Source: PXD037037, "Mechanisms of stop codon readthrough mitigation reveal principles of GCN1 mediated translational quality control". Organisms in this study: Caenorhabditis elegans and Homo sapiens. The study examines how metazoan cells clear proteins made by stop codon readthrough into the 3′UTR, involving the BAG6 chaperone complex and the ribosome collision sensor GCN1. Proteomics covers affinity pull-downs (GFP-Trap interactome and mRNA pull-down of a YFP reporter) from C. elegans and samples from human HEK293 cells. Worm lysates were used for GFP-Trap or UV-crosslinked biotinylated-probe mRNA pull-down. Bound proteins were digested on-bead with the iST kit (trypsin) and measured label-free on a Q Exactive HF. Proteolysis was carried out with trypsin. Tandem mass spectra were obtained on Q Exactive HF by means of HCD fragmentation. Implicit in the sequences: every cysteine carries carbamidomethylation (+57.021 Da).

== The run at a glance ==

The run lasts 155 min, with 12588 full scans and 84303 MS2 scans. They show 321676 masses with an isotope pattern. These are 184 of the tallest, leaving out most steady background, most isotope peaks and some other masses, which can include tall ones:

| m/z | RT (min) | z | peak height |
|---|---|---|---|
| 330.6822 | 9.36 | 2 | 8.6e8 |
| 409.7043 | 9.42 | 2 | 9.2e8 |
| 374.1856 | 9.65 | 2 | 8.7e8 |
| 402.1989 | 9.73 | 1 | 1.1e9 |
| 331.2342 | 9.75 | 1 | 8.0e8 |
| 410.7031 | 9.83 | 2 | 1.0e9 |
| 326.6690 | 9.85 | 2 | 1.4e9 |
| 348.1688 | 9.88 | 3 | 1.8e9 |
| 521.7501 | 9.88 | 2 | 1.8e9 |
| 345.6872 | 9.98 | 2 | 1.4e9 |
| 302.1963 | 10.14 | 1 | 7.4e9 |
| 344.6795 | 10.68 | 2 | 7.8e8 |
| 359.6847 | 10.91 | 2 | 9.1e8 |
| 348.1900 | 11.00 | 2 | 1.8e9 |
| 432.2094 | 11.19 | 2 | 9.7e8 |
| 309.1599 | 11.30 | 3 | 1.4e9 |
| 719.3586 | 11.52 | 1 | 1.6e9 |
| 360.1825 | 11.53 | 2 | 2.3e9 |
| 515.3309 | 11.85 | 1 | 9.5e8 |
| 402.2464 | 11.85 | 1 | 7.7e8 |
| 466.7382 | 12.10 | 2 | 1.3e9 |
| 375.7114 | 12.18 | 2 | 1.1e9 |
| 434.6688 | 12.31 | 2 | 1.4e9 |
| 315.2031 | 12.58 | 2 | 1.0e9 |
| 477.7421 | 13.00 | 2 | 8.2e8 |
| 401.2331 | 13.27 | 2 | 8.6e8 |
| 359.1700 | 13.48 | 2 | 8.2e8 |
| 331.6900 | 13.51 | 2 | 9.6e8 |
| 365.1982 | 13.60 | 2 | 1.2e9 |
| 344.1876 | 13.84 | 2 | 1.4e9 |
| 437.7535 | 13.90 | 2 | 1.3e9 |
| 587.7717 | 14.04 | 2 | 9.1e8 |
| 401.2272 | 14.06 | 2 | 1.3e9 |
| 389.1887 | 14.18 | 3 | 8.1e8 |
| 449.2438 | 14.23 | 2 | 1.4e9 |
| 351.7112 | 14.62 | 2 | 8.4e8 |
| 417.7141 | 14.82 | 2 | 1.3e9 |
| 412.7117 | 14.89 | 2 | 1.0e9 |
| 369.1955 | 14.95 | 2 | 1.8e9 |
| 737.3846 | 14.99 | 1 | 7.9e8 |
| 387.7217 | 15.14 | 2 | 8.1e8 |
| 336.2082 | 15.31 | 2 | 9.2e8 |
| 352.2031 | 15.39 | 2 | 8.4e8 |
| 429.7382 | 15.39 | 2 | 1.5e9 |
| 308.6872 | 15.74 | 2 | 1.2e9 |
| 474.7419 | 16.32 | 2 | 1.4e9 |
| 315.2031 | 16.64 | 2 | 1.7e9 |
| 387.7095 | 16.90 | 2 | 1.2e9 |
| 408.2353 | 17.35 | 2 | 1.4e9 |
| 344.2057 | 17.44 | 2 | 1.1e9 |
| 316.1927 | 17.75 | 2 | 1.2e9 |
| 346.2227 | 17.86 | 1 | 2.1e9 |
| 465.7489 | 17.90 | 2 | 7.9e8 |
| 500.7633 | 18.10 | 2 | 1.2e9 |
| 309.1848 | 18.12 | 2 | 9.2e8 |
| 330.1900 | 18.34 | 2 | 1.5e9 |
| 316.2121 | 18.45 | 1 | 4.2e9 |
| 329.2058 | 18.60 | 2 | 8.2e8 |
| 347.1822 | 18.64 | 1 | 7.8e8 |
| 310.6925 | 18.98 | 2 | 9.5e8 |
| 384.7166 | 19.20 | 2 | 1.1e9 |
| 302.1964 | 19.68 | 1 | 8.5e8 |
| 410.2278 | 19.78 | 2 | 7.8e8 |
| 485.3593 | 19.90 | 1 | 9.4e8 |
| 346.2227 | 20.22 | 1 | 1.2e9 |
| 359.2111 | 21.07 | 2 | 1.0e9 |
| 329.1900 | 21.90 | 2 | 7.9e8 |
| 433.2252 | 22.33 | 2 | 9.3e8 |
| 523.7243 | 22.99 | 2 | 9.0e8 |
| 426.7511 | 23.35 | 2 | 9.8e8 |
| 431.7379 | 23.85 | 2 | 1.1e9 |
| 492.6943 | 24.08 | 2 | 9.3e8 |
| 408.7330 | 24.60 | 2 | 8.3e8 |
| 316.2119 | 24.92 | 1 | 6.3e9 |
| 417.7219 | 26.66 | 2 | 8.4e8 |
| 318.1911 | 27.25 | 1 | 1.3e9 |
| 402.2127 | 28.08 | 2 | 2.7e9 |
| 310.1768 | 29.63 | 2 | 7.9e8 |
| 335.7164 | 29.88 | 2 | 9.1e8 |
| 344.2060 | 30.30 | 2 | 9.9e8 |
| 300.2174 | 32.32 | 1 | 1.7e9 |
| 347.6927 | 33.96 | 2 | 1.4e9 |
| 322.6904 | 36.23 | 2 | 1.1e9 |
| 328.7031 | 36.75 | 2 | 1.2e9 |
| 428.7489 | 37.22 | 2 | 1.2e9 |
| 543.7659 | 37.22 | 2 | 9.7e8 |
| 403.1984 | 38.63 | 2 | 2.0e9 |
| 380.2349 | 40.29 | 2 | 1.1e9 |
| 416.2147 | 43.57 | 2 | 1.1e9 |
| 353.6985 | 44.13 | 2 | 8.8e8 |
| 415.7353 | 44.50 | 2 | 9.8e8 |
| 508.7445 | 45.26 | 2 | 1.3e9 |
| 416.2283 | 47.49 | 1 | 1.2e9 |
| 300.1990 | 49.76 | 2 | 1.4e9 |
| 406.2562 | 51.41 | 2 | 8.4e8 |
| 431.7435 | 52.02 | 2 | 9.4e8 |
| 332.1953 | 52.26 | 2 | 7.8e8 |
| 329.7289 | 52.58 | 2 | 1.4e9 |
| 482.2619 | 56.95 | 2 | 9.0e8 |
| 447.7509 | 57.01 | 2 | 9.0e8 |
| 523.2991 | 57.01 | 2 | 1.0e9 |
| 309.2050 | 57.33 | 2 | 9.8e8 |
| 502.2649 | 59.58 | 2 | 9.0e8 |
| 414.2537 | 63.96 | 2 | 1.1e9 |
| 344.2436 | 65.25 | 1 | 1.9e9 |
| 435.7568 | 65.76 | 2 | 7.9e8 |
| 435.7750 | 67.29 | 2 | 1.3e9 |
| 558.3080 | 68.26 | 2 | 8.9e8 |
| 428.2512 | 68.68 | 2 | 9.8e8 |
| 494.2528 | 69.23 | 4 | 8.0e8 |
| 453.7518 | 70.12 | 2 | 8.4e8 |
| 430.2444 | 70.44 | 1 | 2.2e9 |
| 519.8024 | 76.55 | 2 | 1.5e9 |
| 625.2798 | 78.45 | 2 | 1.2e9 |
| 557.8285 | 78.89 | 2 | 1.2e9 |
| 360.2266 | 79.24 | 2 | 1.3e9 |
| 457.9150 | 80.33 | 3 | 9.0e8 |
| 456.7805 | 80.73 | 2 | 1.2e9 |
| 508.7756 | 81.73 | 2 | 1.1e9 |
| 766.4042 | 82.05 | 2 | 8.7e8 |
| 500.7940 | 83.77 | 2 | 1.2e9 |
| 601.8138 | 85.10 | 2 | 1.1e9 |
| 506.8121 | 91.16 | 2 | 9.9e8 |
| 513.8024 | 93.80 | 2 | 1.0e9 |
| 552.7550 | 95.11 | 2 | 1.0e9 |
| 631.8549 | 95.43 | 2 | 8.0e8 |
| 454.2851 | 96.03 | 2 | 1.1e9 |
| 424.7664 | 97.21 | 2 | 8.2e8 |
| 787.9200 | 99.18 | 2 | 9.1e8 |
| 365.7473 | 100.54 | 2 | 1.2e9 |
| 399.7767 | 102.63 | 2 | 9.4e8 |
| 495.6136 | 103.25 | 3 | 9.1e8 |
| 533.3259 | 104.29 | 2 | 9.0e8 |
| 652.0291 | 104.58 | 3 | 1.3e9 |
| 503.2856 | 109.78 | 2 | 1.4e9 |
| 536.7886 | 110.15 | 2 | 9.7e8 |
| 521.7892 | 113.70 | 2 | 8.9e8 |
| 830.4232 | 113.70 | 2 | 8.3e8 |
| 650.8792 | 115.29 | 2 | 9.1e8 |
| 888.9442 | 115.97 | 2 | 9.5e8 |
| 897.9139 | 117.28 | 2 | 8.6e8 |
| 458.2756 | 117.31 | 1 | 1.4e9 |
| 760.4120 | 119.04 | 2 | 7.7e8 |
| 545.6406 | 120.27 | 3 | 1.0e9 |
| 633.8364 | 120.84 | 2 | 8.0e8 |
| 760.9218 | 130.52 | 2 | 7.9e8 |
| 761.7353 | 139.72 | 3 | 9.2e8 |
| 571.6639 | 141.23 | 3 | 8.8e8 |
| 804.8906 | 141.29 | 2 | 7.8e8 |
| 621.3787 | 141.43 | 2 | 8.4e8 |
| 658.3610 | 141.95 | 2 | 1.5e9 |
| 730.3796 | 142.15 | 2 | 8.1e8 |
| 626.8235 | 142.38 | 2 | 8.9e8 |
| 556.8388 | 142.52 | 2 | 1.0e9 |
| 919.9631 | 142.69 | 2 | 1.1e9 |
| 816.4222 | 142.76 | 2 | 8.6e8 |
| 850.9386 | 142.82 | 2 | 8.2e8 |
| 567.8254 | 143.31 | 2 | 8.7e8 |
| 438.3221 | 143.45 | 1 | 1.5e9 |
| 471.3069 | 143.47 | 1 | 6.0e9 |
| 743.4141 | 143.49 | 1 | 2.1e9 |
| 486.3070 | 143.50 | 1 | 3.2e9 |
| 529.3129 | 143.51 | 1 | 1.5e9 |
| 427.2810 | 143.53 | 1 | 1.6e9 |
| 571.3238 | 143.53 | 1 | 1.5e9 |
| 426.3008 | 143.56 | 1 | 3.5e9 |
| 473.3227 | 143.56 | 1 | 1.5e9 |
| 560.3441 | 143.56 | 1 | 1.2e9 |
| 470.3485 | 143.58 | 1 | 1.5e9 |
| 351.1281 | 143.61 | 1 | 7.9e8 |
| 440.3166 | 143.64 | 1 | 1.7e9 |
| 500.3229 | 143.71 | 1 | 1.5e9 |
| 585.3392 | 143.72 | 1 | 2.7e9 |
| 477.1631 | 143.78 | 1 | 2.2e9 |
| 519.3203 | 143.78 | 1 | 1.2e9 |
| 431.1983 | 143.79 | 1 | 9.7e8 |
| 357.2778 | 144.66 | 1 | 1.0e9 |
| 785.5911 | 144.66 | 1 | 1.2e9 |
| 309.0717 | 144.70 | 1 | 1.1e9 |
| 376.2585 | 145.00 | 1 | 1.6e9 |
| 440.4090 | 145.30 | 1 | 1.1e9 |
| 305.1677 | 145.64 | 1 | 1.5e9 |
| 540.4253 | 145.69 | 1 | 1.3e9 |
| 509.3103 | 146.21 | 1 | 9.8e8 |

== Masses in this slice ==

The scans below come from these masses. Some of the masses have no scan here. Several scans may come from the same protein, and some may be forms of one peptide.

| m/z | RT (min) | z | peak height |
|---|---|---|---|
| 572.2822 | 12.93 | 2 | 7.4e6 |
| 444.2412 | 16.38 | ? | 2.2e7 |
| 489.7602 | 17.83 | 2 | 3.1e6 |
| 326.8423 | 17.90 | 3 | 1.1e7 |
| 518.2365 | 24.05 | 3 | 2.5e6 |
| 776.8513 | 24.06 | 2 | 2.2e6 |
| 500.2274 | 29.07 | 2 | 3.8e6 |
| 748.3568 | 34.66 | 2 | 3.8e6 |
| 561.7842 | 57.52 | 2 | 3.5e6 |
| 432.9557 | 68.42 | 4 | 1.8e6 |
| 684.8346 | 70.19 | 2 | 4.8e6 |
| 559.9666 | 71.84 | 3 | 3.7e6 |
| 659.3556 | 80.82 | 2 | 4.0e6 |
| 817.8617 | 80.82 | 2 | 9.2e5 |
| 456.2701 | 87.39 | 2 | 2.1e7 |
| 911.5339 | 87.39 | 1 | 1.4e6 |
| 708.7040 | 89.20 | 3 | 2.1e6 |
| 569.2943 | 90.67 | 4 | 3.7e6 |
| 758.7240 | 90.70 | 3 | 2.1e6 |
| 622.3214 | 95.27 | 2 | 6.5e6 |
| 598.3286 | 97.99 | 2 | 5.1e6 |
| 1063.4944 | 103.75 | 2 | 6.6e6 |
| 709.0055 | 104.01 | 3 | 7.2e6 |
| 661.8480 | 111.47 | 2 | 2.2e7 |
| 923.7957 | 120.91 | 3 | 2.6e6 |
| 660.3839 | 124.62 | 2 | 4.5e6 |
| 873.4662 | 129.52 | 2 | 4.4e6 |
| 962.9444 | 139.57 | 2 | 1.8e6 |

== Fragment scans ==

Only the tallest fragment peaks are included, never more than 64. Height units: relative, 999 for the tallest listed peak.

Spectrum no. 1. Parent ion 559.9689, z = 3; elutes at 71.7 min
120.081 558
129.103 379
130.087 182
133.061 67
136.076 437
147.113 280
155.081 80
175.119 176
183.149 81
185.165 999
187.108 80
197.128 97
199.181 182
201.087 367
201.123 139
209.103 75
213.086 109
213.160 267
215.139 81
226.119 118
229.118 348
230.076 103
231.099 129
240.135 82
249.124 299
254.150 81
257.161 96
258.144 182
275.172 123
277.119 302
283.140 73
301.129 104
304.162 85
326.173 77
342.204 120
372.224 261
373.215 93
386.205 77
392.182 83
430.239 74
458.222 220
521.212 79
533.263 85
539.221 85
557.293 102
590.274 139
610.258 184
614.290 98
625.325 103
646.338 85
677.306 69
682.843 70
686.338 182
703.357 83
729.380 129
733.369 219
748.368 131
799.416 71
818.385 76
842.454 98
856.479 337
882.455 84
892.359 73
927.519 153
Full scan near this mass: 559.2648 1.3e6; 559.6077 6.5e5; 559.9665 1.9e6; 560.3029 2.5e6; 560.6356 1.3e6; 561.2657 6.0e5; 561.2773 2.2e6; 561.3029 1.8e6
Peptide: LVTN[Deamidated]GQHAPLLEEQK
Confidence in the match: 0.90
Ions assigned: [(129.103, "y1-18"), (130.087, "y1-17"), (147.113, "y1"), (185.165, "a2"), (213.160, "b2"), (257.161, "y2-18"), (258.144, "y2-17"), (275.172, "y2"), (386.205, "y3-18"), (533.263, "y4"), (625.325, "y11^2"), (646.338, "y5"), (682.843, "y12^2"), (733.369, "y13^2"), (856.479, "y7"), (927.519, "y8")]

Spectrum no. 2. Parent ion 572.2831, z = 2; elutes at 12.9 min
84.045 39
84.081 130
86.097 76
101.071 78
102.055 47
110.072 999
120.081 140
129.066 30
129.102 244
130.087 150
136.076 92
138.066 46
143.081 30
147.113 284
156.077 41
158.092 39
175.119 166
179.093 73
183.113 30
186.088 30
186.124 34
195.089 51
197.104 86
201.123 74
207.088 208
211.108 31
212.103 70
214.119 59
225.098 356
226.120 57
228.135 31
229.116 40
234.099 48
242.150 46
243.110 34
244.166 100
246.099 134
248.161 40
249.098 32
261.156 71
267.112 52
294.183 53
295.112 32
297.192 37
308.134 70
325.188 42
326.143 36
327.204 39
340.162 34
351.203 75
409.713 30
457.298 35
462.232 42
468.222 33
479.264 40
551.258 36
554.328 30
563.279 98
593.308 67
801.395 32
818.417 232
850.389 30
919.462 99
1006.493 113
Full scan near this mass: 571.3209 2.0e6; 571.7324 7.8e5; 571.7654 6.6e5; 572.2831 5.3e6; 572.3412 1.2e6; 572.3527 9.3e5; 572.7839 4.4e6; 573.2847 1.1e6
Peptide: HSTPQNQGFK
Confidence in the match: 0.99
Ions assigned: [(84.045, "Imm-Q-17"), (84.081, "Imm-K-17"), (101.071, "Imm-Q"), (110.072, "Imm-H"), (120.081, "Imm-F"), (129.102, "y1-18"), (130.087, "y1-17"), (147.113, "y1"), (158.092, "QG-28 internal"), (186.088, "QG internal"), (197.104, "a2"), (207.088, "b2-18"), (225.098, "b2"), (226.120, "PQ internal"), (243.110, "QN internal"), (294.183, "y2"), (308.134, "b3-18"), (326.143, "b3"), (340.162, "PQN internal"), (351.203, "y3"), (409.713, "y7^2"), (462.232, "y4-17"), (468.222, "PQNQ internal"), (479.264, "y4"), (551.258, "b5"), (563.279, "parent-18^2"), (593.308, "y5"), (801.395, "y7-17"), (818.417, "y7"), (850.389, "b8"), (919.462, "y8"), (1006.493, "y9")]

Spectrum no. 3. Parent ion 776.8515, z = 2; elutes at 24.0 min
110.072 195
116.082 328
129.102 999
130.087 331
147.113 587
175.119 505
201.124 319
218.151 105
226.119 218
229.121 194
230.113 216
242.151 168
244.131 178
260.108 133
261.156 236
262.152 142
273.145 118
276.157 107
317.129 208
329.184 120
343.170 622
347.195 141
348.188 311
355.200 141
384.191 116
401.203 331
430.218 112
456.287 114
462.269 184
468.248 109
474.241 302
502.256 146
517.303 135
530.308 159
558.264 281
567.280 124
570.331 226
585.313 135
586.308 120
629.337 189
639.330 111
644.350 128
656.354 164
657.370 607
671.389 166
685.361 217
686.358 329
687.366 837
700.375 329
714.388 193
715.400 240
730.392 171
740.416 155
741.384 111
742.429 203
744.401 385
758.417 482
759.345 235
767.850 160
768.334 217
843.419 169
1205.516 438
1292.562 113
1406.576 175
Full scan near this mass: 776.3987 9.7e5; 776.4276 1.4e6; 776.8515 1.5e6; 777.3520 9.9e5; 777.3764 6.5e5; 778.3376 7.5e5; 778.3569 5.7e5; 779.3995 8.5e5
Peptide: VETDRLECSDSNK
Confidence in the match: 0.99
Ions assigned: [(129.102, "y1-18"), (130.087, "y1-17"), (147.113, "y1"), (201.124, "a2"), (229.121, "b2"), (244.131, "y2-17"), (261.156, "y2"), (348.188, "y3"), (714.388, "b6"), (767.850, "parent-18^2"), (768.334, "parent-17^2"), (843.419, "b7"), (1205.516, "b10"), (1292.562, "b11"), (1406.576, "b12")]

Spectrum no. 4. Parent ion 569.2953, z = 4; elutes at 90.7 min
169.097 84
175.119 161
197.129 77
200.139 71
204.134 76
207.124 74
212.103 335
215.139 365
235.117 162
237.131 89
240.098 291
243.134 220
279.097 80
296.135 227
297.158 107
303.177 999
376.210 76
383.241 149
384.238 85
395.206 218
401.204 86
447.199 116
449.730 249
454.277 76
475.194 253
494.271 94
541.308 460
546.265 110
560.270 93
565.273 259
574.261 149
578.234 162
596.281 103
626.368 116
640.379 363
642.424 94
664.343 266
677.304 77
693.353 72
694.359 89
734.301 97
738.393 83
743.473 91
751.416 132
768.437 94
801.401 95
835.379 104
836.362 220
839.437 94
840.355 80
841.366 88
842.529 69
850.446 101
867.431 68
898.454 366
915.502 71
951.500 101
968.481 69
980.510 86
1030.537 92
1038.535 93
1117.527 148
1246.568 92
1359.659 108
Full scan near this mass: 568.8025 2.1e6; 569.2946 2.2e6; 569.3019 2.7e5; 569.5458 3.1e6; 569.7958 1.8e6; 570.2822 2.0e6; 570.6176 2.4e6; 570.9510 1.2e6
Peptide: IENLRPEQTYDFQVSAHVK
Confidence in the match: 0.99
Ions assigned: [(215.139, "a2"), (243.134, "b2"), (296.135, "SAH internal"), (376.210, "y7-17^2"), (383.241, "y3"), (384.238, "NLR internal"), (395.206, "VSAH internal"), (454.277, "y4"), (541.308, "y5"), (626.368, "b5"), (640.379, "y6"), (734.301, "PEQTYD internal"), (751.416, "y7-17"), (768.437, "y7"), (867.431, "b14^2"), (915.502, "y8"), (980.510, "b8"), (1030.537, "y9"), (1359.659, "b11")]

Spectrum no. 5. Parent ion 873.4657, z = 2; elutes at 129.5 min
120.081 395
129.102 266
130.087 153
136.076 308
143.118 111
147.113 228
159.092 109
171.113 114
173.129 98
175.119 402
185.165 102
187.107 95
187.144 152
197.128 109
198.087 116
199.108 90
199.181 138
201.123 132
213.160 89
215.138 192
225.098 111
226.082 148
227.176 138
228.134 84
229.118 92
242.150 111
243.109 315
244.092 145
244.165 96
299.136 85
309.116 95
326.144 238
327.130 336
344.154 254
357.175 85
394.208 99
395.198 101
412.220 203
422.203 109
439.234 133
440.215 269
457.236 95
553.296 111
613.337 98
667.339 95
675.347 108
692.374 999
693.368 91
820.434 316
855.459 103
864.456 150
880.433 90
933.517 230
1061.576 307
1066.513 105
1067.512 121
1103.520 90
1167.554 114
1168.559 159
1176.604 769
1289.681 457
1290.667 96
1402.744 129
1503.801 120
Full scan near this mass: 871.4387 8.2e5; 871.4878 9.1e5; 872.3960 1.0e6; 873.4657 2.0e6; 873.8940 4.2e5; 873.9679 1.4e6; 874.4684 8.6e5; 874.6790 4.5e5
Peptide: QNTLIDQLQPGSLYR
Confidence in the match: 0.99
Ions assigned: [(136.076, "Imm-Y"), (173.129, "SL-28 internal"), (175.119, "y1"), (187.144, "TL-28 internal"), (197.128, "TL-18 internal"), (199.181, "LI-28 internal"), (201.123, "SL internal"), (215.138, "TL internal"), (225.098, "b2-18"), (226.082, "b2-17"), (227.176, "LI internal"), (229.118, "ID internal"), (242.150, "QL internal"), (243.109, "b2"), (244.092, "DQ internal"), (326.144, "b3-18"), (327.130, "b3-17"), (344.154, "b3"), (357.175, "IDQ internal"), (439.234, "b4-18"), (440.215, "b4-17"), (457.236, "b4"), (553.296, "b5-17"), (667.339, "b6-18"), (675.347, "y6-17"), (692.374, "y6"), (693.368, "y12-17^2"), (820.434, "y7"), (864.456, "parent-18^2"), (933.517, "y8"), (1061.576, "y9"), (1176.604, "y10"), (1289.681, "y11"), (1503.801, "y13")]

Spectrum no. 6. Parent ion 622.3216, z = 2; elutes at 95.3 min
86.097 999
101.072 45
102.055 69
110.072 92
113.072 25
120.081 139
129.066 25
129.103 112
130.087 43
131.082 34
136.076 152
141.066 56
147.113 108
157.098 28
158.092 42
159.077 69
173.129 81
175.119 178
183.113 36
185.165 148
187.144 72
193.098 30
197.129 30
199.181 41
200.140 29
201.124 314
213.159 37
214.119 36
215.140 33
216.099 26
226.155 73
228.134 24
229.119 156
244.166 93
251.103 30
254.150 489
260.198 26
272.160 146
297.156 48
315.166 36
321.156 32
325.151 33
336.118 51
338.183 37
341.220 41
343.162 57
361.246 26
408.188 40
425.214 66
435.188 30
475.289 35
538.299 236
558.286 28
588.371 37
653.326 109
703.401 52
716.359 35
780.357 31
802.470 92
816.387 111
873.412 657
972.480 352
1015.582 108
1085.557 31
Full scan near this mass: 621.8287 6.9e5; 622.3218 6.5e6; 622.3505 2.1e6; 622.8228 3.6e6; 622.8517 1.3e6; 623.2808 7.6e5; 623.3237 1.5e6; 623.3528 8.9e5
Peptide: GTIVGYDISYR
Confidence in the match: 0.99
Ions assigned: [(86.097, "Imm-L/I"), (129.103, "VG-28 internal"), (131.082, "a2"), (136.076, "Imm-Y"), (141.066, "b2-18"), (157.098, "VG internal"), (158.092, "y1-17"), (159.077, "b2"), (173.129, "IS-28 internal"), (175.119, "y1"), (183.113, "IS-18 internal"), (185.165, "IV-28 internal"), (187.144, "TI-28 internal"), (197.129, "TI-18 internal"), (201.124, "IS internal"), (213.159, "IV internal"), (215.140, "TI internal"), (229.119, "DI internal"), (244.166, "a3"), (251.103, "SY internal"), (254.150, "b3-18"), (272.160, "b3"), (321.156, "y2-17"), (336.118, "GYD internal"), (338.183, "y2"), (408.188, "y3-17"), (425.214, "y3"), (435.188, "VGYD internal"), (538.299, "y4"), (653.326, "y5"), (816.387, "y6"), (873.412, "y7"), (972.480, "y8"), (1085.557, "y9")]

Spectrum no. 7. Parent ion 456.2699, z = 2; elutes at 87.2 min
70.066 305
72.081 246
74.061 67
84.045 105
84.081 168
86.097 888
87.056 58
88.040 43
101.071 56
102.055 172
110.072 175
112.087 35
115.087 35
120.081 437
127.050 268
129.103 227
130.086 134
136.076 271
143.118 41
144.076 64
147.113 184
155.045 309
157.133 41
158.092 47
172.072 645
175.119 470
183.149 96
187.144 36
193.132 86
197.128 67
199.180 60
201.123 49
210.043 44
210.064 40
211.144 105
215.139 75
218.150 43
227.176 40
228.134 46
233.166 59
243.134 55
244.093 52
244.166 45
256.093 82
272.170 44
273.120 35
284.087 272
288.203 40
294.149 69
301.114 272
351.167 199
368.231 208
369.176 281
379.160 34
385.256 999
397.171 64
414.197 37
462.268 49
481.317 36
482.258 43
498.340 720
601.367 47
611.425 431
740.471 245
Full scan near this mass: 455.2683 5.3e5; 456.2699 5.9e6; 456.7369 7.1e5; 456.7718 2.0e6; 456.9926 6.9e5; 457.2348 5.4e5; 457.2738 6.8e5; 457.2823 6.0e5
Peptide: GNELLPLR
Confidence in the match: 0.99
Ions assigned: [(70.066, "Imm-P"), (84.045, "Imm-E-18"), (86.097, "Imm-L/I"), (87.056, "Imm-N"), (102.055, "Imm-E"), (112.087, "Imm-R-17"), (144.076, "a2"), (155.045, "b2-17"), (158.092, "y1-17"), (172.072, "b2"), (175.119, "y1"), (183.149, "LP-28 internal"), (199.180, "LL-28 internal"), (211.144, "LP internal"), (215.139, "EL-28 internal"), (227.176, "LL internal"), (243.134, "EL internal"), (244.093, "NE internal"), (273.120, "a3"), (284.087, "b3-17"), (288.203, "y2"), (301.114, "b3"), (368.231, "y3-17"), (385.256, "y3"), (397.171, "b4-17"), (414.197, "b4"), (481.317, "y4-17"), (498.340, "y4"), (611.425, "y5"), (740.471, "y6")]

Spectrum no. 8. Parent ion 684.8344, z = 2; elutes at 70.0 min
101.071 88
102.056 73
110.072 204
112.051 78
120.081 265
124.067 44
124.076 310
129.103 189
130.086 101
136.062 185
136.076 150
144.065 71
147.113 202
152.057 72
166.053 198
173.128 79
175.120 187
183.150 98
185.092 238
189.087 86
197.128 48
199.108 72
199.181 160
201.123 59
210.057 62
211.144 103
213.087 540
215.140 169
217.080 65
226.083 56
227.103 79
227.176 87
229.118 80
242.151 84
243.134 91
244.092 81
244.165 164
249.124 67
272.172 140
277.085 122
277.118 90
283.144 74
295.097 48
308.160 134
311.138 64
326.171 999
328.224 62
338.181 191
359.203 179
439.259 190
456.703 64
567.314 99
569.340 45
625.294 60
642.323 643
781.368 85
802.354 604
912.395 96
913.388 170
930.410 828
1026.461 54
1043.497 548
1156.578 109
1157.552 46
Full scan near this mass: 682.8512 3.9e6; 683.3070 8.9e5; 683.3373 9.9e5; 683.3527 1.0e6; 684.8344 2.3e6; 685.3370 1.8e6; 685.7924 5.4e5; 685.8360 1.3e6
Peptide: DPLLQCPGESPR
Confidence in the match: 0.99
Ions assigned: [(101.071, "Imm-Q"), (102.056, "Imm-E"), (175.120, "y1"), (183.150, "PL-28 internal"), (185.092, "a2"), (189.087, "ES-28 internal"), (199.181, "LL-28 internal"), (211.144, "PL internal"), (213.087, "b2"), (217.080, "ES internal"), (227.176, "LL internal"), (242.151, "LQ internal"), (272.172, "y2"), (308.160, "b3-18"), (326.171, "b3"), (359.203, "y3"), (439.259, "b4"), (456.703, "y8-18^2"), (567.314, "b5"), (625.294, "y6-17"), (642.323, "y6"), (802.354, "y7"), (912.395, "y8-18"), (913.388, "y8-17"), (930.410, "y8"), (1026.461, "y9-17"), (1043.497, "y9"), (1156.578, "y10")]

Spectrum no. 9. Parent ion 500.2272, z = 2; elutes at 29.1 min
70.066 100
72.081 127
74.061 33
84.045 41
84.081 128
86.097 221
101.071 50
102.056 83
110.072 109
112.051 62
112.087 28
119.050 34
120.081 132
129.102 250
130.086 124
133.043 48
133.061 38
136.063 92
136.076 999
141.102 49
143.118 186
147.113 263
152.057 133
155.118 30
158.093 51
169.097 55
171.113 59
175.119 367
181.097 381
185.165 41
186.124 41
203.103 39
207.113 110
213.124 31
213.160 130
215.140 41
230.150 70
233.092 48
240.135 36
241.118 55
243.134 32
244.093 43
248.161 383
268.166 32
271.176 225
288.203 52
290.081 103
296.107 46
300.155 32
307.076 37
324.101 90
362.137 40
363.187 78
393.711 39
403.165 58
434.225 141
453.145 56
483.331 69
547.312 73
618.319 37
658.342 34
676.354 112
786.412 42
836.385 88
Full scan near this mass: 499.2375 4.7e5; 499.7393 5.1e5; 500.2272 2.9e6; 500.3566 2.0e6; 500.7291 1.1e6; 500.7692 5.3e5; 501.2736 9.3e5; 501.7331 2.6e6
Peptide: YCEIADTK
Confidence in the match: 0.99
Ions assigned: [(74.061, "Imm-T"), (84.045, "Imm-E-18"), (84.081, "Imm-K-17"), (86.097, "Imm-L/I"), (102.056, "Imm-E"), (129.102, "y1-18"), (130.086, "y1-17"), (133.043, "Imm-C(cam)"), (136.076, "Imm-Y"), (147.113, "y1"), (215.140, "EI-28 internal"), (230.150, "y2-18"), (243.134, "EI internal"), (248.161, "y2"), (290.081, "CE internal"), (296.107, "a2"), (300.155, "IAD internal"), (324.101, "b2"), (363.187, "y3"), (403.165, "CEI internal"), (434.225, "y4"), (453.145, "b3"), (547.312, "y5"), (658.342, "y6-18"), (676.354, "y6"), (836.385, "y7")]

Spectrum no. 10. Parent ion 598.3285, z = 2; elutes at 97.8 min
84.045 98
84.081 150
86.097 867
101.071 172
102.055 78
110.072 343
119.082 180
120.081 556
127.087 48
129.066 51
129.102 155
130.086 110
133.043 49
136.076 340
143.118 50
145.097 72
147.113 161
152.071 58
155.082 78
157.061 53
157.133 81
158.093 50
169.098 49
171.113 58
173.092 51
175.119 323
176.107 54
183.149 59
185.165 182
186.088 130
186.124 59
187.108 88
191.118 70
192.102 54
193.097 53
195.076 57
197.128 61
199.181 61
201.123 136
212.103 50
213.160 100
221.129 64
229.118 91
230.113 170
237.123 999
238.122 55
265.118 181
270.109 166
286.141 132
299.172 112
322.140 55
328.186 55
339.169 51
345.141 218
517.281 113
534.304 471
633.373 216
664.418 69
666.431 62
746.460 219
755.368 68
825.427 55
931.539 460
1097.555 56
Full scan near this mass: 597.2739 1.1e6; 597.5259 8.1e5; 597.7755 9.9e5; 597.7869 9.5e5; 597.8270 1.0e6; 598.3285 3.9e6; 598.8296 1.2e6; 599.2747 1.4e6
Peptide: TYGQLVPYVR
Confidence in the match: 0.99
Ions assigned: [(84.045, "Imm-Q-17"), (86.097, "Imm-L/I"), (101.071, "Imm-Q"), (136.076, "Imm-Y"), (158.093, "y1-17"), (175.119, "y1"), (185.165, "LV-28 internal"), (186.088, "GQ internal"), (197.128, "VP internal"), (213.160, "LV internal"), (237.123, "a2"), (265.118, "b2"), (299.172, "GQL internal"), (322.140, "b3"), (517.281, "y4-17"), (534.304, "y4"), (633.373, "y5"), (746.460, "y6"), (931.539, "y8")]

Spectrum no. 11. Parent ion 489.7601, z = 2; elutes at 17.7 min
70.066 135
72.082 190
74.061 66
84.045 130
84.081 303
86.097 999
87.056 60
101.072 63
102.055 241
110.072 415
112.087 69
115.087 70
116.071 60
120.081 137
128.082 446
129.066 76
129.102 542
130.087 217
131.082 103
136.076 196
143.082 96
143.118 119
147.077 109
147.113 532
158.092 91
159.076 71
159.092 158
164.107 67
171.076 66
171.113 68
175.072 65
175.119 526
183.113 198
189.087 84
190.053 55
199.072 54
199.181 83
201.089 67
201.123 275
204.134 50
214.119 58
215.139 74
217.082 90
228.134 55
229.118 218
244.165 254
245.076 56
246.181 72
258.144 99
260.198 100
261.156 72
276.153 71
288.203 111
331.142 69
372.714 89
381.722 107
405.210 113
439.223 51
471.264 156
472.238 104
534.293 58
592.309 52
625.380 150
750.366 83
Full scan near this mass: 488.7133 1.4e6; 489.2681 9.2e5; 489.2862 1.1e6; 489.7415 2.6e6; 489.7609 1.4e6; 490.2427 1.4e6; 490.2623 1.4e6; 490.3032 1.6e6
Peptide: TDHSLHIR
Confidence in the match: 0.95
Ions assigned: [(74.061, "a1"), (86.097, "Imm-L/I"), (110.072, "Imm-H"), (112.087, "Imm-R-17"), (158.092, "y1-17"), (175.119, "y1"), (189.087, "a2"), (199.072, "b2-18"), (217.082, "b2"), (288.203, "y2"), (372.714, "y6-18^2"), (381.722, "y6^2"), (625.380, "y5")]

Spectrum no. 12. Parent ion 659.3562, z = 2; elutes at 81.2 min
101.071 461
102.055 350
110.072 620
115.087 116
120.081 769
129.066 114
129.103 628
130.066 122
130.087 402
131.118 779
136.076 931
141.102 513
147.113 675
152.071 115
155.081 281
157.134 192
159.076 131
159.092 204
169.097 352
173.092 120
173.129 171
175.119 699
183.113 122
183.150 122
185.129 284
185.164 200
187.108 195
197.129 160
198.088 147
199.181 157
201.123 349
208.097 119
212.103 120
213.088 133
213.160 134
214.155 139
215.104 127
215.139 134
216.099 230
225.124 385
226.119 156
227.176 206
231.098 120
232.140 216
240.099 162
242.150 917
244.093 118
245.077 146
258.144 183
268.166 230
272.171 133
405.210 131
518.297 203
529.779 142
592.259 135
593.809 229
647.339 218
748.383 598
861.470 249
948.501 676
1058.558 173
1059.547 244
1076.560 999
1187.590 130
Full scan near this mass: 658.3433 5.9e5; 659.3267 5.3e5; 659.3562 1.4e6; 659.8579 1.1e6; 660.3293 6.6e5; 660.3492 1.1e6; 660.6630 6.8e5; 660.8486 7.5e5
Peptide: LQQSLTELTER
Confidence in the match: 0.99
Ions assigned: [(101.071, "Imm-Q"), (102.055, "Imm-E"), (175.119, "y1"), (214.155, "a2"), (225.124, "b2-17"), (242.150, "b2"), (405.210, "y3"), (518.297, "y4"), (529.779, "y9-18^2"), (593.809, "y10-18^2"), (647.339, "y5"), (748.383, "y6"), (861.470, "y7"), (948.501, "y8"), (1058.558, "y9-18"), (1076.560, "y9"), (1187.590, "y10-17")]

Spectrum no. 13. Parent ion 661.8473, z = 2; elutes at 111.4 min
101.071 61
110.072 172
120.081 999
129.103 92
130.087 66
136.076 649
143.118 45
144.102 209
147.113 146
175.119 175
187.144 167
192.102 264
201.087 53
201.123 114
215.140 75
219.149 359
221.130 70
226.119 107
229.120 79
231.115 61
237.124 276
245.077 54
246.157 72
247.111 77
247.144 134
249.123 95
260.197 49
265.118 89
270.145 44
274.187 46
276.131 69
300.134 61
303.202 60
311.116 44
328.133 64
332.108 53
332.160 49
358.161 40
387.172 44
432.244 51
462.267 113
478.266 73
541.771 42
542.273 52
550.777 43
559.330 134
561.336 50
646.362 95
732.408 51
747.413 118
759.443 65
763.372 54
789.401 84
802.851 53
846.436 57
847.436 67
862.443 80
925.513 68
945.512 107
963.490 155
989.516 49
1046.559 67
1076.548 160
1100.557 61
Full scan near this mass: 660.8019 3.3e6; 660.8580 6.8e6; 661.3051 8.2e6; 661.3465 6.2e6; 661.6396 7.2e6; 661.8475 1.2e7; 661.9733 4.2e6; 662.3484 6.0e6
Peptide: VFSSLEDIEGVK
Confidence in the match: 0.95
Ions assigned: [(120.081, "Imm-F"), (129.103, "y1-18"), (130.087, "y1-17"), (147.113, "y1"), (219.149, "a2"), (247.144, "b2"), (303.202, "y3"), (358.161, "LED internal"), (432.244, "y4"), (789.401, "y7"), (989.516, "y9"), (1076.548, "y10")]
Probably co-isolated: GAFTGEISPAMIK, 2+, precursor 661.34. Ions: y2 260.197, y5 559.330, y6 646.362, y7 759.443, y9 945.512, y10 1046.559

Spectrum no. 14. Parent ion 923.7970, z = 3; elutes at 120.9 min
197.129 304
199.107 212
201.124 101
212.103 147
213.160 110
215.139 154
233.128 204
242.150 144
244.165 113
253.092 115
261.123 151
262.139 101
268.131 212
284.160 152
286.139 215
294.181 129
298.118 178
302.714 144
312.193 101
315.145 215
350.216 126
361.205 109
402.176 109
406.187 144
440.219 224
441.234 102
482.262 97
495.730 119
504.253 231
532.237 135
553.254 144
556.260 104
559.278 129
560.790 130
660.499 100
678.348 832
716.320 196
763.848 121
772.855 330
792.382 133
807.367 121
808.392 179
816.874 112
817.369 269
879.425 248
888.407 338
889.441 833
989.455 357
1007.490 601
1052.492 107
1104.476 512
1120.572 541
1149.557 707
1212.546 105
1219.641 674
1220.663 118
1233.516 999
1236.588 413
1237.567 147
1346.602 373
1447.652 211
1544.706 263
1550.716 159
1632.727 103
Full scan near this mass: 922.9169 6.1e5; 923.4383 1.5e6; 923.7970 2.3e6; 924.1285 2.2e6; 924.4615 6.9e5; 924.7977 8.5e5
Peptide: VLHTGADNAQLVWQSPYPNPGYVDK
Confidence in the match: 0.99
Ions assigned: [(212.103, "PN internal"), (213.160, "b2"), (233.128, "PY-28 internal"), (242.150, "QL internal"), (261.123, "PY internal"), (262.139, "y2"), (315.145, "WQ internal"), (350.216, "b3"), (361.205, "y3"), (402.176, "WQS internal"), (440.219, "b9^2"), (495.730, "b10-17^2"), (504.253, "b10^2"), (532.237, "PGYVD internal"), (560.790, "b11^2"), (678.348, "y6"), (792.382, "y7"), (808.392, "b8"), (879.425, "b9"), (889.441, "y8"), (1007.490, "b10"), (1120.572, "b11"), (1149.557, "y10"), (1219.641, "b12"), (1236.588, "y11"), (1550.716, "y13")]

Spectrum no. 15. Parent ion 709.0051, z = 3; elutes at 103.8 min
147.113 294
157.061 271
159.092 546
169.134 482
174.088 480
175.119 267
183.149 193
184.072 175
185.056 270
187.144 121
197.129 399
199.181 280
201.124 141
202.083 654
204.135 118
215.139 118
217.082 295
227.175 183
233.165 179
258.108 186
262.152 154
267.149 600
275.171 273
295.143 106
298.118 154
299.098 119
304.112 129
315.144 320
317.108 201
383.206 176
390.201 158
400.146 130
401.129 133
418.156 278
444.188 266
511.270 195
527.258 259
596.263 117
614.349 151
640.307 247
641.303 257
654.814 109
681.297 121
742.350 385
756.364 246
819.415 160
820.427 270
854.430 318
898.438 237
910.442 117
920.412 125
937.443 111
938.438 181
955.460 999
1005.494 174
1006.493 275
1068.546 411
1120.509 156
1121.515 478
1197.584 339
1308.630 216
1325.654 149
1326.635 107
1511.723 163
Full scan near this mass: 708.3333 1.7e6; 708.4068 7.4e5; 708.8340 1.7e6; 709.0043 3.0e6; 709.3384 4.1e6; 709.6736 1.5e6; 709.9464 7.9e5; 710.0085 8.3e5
Peptide: NSDTPVWQEIGGVTNHDAGK
Confidence in the match: 0.99
Ions assigned: [(147.113, "y1"), (159.092, "Imm-W"), (169.134, "PV-28 internal"), (174.088, "a2"), (184.072, "b2-18"), (185.056, "b2-17"), (197.129, "PV internal"), (201.124, "VT internal"), (202.083, "b2"), (204.135, "y2"), (217.082, "DT internal"), (258.108, "QE internal"), (275.171, "y3"), (299.098, "b3-18"), (304.112, "SDT internal"), (315.144, "WQ internal"), (317.108, "b3"), (383.206, "PVW internal"), (390.201, "y4"), (400.146, "b4-18"), (401.129, "b4-17"), (418.156, "b4"), (444.188, "WQE internal"), (511.270, "PVWQ internal"), (527.258, "y5"), (596.263, "b6-18"), (640.307, "PVWQE internal"), (641.303, "y6"), (654.814, "y13-17^2"), (742.350, "y7"), (756.364, "y14^2"), (854.430, "y16^2"), (898.438, "y9"), (937.443, "y10-18"), (938.438, "y10-17"), (955.460, "y10"), (1068.546, "y11"), (1197.584, "y12"), (1308.630, "y13-17"), (1325.654, "y13"), (1511.723, "y14")]

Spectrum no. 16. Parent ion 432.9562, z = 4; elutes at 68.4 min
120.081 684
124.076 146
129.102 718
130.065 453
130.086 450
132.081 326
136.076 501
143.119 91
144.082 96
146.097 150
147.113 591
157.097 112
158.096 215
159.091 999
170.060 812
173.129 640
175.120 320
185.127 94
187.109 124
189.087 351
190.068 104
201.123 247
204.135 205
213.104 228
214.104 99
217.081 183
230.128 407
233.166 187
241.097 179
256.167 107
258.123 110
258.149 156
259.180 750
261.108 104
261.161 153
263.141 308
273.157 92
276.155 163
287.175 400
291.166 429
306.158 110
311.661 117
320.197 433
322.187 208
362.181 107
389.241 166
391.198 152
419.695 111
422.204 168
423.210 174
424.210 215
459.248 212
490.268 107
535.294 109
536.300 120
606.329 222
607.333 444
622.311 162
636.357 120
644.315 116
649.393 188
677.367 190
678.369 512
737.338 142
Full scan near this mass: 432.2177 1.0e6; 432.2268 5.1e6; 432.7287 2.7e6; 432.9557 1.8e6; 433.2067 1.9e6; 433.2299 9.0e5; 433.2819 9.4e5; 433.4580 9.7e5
Peptide: KFDVN[Deamidated]GQTTDYHFR
Confidence in the match: 0.85
Also possible: KFDVNGQ[Deamidated]TTDYHFR (0.05)
Ions assigned for the leading candidate: [(120.081, "Imm-F"), (136.076, "Imm-Y"), (175.120, "y1"), (230.128, "y3^2"), (311.661, "y4^2"), (322.187, "y2"), (391.198, "b3"), (419.695, "y6^2"), (459.248, "y3"), (490.268, "b4"), (622.311, "y4"), (644.315, "b6-18"), (737.338, "y5")]

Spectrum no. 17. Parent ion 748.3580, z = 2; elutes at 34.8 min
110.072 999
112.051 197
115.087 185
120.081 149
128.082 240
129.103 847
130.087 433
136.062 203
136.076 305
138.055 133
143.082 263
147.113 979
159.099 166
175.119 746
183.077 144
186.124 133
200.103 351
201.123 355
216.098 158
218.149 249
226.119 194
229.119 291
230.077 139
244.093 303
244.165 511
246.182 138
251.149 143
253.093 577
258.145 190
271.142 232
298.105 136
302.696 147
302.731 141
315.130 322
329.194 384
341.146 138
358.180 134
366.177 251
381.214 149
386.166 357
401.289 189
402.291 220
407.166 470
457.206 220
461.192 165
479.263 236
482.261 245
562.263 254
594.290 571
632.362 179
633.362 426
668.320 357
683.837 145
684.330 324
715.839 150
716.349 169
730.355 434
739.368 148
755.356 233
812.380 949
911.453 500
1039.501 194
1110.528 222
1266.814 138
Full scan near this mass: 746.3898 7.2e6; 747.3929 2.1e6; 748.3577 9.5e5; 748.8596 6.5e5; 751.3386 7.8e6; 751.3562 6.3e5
Peptide: AAQDAQVGGTDTYAK
Confidence in the match: 0.99
Ions assigned: [(115.087, "a2"), (129.103, "y1-18"), (130.087, "y1-17"), (136.076, "Imm-Y"), (143.082, "b2"), (147.113, "y1"), (201.123, "y2-17"), (216.098, "GGT internal"), (218.149, "y2"), (271.142, "b3"), (315.130, "AQD internal"), (381.214, "y3"), (386.166, "b4"), (457.206, "b5"), (482.261, "y4"), (668.320, "y13-18^2"), (684.330, "b7"), (755.356, "y7"), (812.380, "y8"), (911.453, "y9"), (1039.501, "y10"), (1110.528, "y11")]

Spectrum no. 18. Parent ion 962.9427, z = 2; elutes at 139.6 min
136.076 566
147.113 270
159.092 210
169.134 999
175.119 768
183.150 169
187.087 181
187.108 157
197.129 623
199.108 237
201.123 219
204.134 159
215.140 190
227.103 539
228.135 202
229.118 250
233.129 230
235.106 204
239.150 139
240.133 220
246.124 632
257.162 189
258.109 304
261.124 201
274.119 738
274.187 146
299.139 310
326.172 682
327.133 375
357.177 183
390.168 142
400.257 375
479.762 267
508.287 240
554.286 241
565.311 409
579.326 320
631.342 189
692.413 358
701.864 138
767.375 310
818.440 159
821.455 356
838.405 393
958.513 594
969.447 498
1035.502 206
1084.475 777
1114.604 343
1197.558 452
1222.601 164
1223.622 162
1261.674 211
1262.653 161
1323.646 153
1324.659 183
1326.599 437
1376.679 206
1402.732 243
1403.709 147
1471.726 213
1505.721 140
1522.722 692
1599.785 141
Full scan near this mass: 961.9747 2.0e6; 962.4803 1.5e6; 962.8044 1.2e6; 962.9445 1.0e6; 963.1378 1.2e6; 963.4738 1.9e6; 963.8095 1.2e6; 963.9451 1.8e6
Peptide: SWEPVELDMASDYQVR
Confidence in the match: 0.99
Ions assigned: [(136.076, "Imm-Y"), (159.092, "Imm-W"), (175.119, "y1"), (246.124, "a2"), (257.162, "y2-17"), (274.119, "b2"), (274.187, "y2"), (326.172, "EPV internal"), (554.286, "PVELD internal"), (565.311, "y4"), (767.375, "y6"), (838.405, "y7"), (969.447, "y8"), (1084.475, "y9"), (1197.558, "y10"), (1326.599, "y11"), (1522.722, "y13")]

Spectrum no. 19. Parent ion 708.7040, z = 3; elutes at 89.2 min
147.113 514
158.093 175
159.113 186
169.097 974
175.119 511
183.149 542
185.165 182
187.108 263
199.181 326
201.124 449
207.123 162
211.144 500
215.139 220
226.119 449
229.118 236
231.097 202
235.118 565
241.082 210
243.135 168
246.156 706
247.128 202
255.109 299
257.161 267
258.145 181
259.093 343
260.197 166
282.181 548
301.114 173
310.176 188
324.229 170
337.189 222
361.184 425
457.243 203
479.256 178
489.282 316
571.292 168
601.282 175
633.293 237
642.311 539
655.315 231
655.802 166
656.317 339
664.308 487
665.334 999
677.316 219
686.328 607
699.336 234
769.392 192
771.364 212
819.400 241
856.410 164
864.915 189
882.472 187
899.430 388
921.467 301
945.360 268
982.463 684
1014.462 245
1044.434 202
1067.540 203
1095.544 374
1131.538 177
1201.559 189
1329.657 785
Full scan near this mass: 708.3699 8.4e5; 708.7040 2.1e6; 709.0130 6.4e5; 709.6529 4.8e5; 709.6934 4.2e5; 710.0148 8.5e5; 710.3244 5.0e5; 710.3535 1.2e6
Peptide: APLLENGVPHIYNTDEGRK at M+1
Confidence in the match: 0.99
Ions assigned: [(147.113, "y1"), (169.097, "b2"), (282.181, "b3"), (301.114, "ENG internal"), (324.229, "PLL internal"), (489.282, "y4"), (656.317, "y11-18^2"), (665.334, "y11^2"), (819.400, "y7"), (856.410, "y15-17^2"), (864.915, "y15^2"), (921.467, "y16^2"), (982.463, "y8"), (1095.544, "y9"), (1329.657, "y11")]

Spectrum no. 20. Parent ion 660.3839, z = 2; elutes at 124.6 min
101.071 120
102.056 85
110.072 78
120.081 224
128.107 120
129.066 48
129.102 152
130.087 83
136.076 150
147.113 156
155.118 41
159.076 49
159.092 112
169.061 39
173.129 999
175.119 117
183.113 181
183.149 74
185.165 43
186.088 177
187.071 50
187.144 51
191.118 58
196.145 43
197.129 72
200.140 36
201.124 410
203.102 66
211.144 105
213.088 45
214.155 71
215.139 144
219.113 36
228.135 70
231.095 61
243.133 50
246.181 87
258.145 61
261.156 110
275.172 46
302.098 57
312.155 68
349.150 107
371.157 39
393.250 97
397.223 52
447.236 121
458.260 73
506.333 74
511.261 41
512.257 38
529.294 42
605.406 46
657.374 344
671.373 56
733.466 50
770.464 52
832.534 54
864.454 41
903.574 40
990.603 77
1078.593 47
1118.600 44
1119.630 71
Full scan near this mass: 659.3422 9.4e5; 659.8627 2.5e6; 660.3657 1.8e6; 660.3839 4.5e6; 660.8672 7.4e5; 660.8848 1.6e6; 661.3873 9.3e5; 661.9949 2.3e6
Peptide: VTESAVQVLFVK
Confidence in the match: 0.99
Ions assigned: [(101.071, "Imm-Q"), (102.056, "Imm-E"), (120.081, "Imm-F"), (129.102, "y1-18"), (130.087, "y1-17"), (147.113, "y1"), (159.076, "SA internal"), (173.129, "a2"), (183.113, "b2-18"), (200.140, "VQ-28 internal"), (201.124, "b2"), (228.135, "VQ internal"), (246.181, "y2"), (312.155, "b3-18"), (393.250, "y3"), (506.333, "y4"), (605.406, "y5"), (733.466, "y6"), (832.534, "y7"), (903.574, "y8"), (990.603, "y9"), (1119.630, "y10")]
Probably co-isolated: TVGQYIPLWNK, 2+, precursor 659.86. Ions: b3 258.145, y2 261.156, y3 447.236, y5 657.374, y9 1118.600

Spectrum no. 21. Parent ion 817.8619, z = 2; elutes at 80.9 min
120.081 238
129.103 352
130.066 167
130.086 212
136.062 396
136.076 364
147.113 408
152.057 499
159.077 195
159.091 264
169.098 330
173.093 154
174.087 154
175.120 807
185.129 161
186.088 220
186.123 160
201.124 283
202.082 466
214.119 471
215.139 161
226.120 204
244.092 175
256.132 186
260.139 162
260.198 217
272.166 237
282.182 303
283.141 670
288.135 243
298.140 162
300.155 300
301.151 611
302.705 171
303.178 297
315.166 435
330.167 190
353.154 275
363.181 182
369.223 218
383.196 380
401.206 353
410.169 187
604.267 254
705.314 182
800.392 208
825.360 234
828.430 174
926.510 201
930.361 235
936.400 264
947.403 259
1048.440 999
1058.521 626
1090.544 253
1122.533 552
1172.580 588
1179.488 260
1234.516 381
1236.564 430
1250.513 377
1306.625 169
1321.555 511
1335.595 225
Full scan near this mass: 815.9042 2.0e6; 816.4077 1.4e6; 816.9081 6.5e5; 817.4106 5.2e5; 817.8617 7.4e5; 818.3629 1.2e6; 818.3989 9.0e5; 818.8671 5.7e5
Peptide: ADITWTQPECEQ[Deamidated]R
Confidence in the match: 0.50
Also possible: ADITWTQ[Deamidated]PECEQR (0.25)
Ions assigned for the leading candidate: [(159.077, "a2"), (159.091, "Imm-W"), (175.120, "y1"), (300.155, "b3"), (330.167, "DIT internal"), (383.196, "b4-18"), (401.206, "b4"), (410.169, "y6^2"), (930.361, "y7-17"), (947.403, "y7"), (1048.440, "y8"), (1234.516, "y9")]

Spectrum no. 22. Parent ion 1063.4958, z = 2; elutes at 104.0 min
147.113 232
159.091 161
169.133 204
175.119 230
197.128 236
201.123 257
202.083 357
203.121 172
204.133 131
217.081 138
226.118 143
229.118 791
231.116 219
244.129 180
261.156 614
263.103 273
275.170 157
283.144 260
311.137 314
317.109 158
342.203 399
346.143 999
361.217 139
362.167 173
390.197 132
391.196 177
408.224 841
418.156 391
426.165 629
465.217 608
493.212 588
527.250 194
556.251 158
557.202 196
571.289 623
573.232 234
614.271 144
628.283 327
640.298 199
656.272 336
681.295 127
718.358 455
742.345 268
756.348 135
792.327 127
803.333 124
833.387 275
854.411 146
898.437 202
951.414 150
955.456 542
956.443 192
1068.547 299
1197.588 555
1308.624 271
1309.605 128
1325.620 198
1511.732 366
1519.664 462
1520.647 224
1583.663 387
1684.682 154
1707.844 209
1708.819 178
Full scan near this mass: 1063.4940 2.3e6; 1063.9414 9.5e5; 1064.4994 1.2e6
Peptide: NSDTPVWQEIGGVTNHDAGK at M+1
Confidence in the match: 0.85
Ions assigned: [(147.113, "y1"), (159.091, "Imm-W"), (202.083, "b2"), (204.133, "y2"), (275.170, "y3"), (317.109, "b3"), (390.197, "y4"), (418.156, "b4"), (527.250, "y5"), (614.271, "b6"), (742.345, "y7"), (854.411, "y16^2"), (898.437, "y9"), (955.456, "y10"), (1068.547, "y11"), (1197.588, "y12"), (1308.624, "y13-17"), (1325.620, "y13"), (1511.732, "y14"), (1707.844, "y16")]

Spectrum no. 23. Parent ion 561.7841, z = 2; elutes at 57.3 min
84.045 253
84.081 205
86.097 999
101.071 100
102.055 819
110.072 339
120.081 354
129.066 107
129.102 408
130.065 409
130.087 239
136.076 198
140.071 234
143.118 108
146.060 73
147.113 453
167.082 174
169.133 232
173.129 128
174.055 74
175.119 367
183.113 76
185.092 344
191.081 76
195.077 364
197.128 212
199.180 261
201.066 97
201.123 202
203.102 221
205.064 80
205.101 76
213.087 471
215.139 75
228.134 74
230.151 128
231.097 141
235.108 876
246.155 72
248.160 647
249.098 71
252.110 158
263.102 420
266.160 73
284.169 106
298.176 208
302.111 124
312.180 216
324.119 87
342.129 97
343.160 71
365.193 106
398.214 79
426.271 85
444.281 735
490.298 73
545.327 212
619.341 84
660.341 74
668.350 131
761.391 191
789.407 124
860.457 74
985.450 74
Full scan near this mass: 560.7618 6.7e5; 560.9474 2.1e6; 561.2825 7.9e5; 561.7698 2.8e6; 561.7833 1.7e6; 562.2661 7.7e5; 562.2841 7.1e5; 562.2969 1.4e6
Peptide: DFVTVYNHK
Confidence in the match: 0.99
Ions assigned: [(84.081, "Imm-K-17"), (110.072, "Imm-H"), (120.081, "Imm-F"), (129.102, "y1-18"), (130.087, "y1-17"), (136.076, "Imm-Y"), (147.113, "y1"), (235.108, "a2"), (263.102, "b2"), (266.160, "y2-18"), (284.169, "y2"), (398.214, "y3"), (660.341, "y5"), (761.391, "y6"), (860.457, "y7")]

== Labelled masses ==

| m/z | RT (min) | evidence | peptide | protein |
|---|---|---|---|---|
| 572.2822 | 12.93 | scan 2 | HSTPQNQGFK | let-805 |
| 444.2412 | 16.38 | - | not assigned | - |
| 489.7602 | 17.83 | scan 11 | TDHSLHIR | let-805 |
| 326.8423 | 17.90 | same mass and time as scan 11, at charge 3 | TDHSLHIR | let-805 |
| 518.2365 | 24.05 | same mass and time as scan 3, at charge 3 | VETDRLECSDSNK | let-805 |
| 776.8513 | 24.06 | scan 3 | VETDRLECSDSNK | let-805 |
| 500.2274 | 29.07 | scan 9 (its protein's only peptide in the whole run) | YCEIADTK | EGF-like domain-containing protein (O16265) (rests on one peptide) |
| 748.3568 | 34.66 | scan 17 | AAQDAQVGGTDTYAK | let-805 |
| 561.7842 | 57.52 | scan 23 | DFVTVYNHK | let-805 |
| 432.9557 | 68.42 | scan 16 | KFDVN[Deamidated]GQTTDYHFR | let-805 |
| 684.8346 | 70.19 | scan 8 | DPLLQCPGESPR | let-805 |
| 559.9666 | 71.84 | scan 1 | LVTN[Deamidated]GQHAPLLEEQK | let-805 |
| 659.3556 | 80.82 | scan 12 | LQQSLTELTER | let-805 |
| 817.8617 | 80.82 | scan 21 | ADITWTQPECEQ[Deamidated]R (only a guess) | let-805, if the peptide is right |
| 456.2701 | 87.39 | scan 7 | GNELLPLR | slc-36.2 |
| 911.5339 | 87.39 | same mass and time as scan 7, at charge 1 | GNELLPLR | slc-36.2 |
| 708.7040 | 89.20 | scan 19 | APLLENGVPHIYNTDEGRK at M+1 | cdf-2 |
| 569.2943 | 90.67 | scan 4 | IENLRPEQTYDFQVSAHVK | let-805 |
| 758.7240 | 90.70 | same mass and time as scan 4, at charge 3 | IENLRPEQTYDFQVSAHVK | let-805 |
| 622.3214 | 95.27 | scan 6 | GTIVGYDISYR | let-805 |
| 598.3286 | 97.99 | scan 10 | TYGQLVPYVR | let-805 |
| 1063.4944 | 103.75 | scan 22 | NSDTPVWQEIGGVTNHDAGK at M+1 | let-805 |
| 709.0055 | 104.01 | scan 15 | NSDTPVWQEIGGVTNHDAGK | let-805 |
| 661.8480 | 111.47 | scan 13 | VFSSLEDIEGVK | cdf-2 |
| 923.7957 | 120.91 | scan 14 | VLHTGADNAQLVWQSPYPNPGYVDK | let-805 |
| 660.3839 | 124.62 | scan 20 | VTESAVQVLFVK | let-805 |
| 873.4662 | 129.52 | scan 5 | QNTLIDQLQPGSLYR | let-805 |
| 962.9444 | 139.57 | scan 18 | SWEPVELDMASDYQVR | let-805 |

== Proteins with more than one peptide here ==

- Scans 1, 2, 3, 4, 5, 6, 8, 10, 11, 12, 14, 15, 16, 17, 18, 20, 22 and 23: 17 peptides of Fibronectin type-III domain-containing protein (let-805, Q9UB28). These scans cover residues 947-956, 1242-1251, 1508-1532, 1580-1598, 1613-1624, 1938-1948, 1966-1974, 2170-2181, 2236-2243, 2361-2380, 2770-2782, 3201-3215, 3405-3418, 3677-3692, 3945-3959, 4120-4130 and 4254-4268 of its 4450 residues. Scan 21 may belong here too.
- Scans 13 and 19: 2 peptides of Zinc transporter 2 (cdf-2, Q22541). These scans cover residues 6-24 and 278-289 of its 360 residues.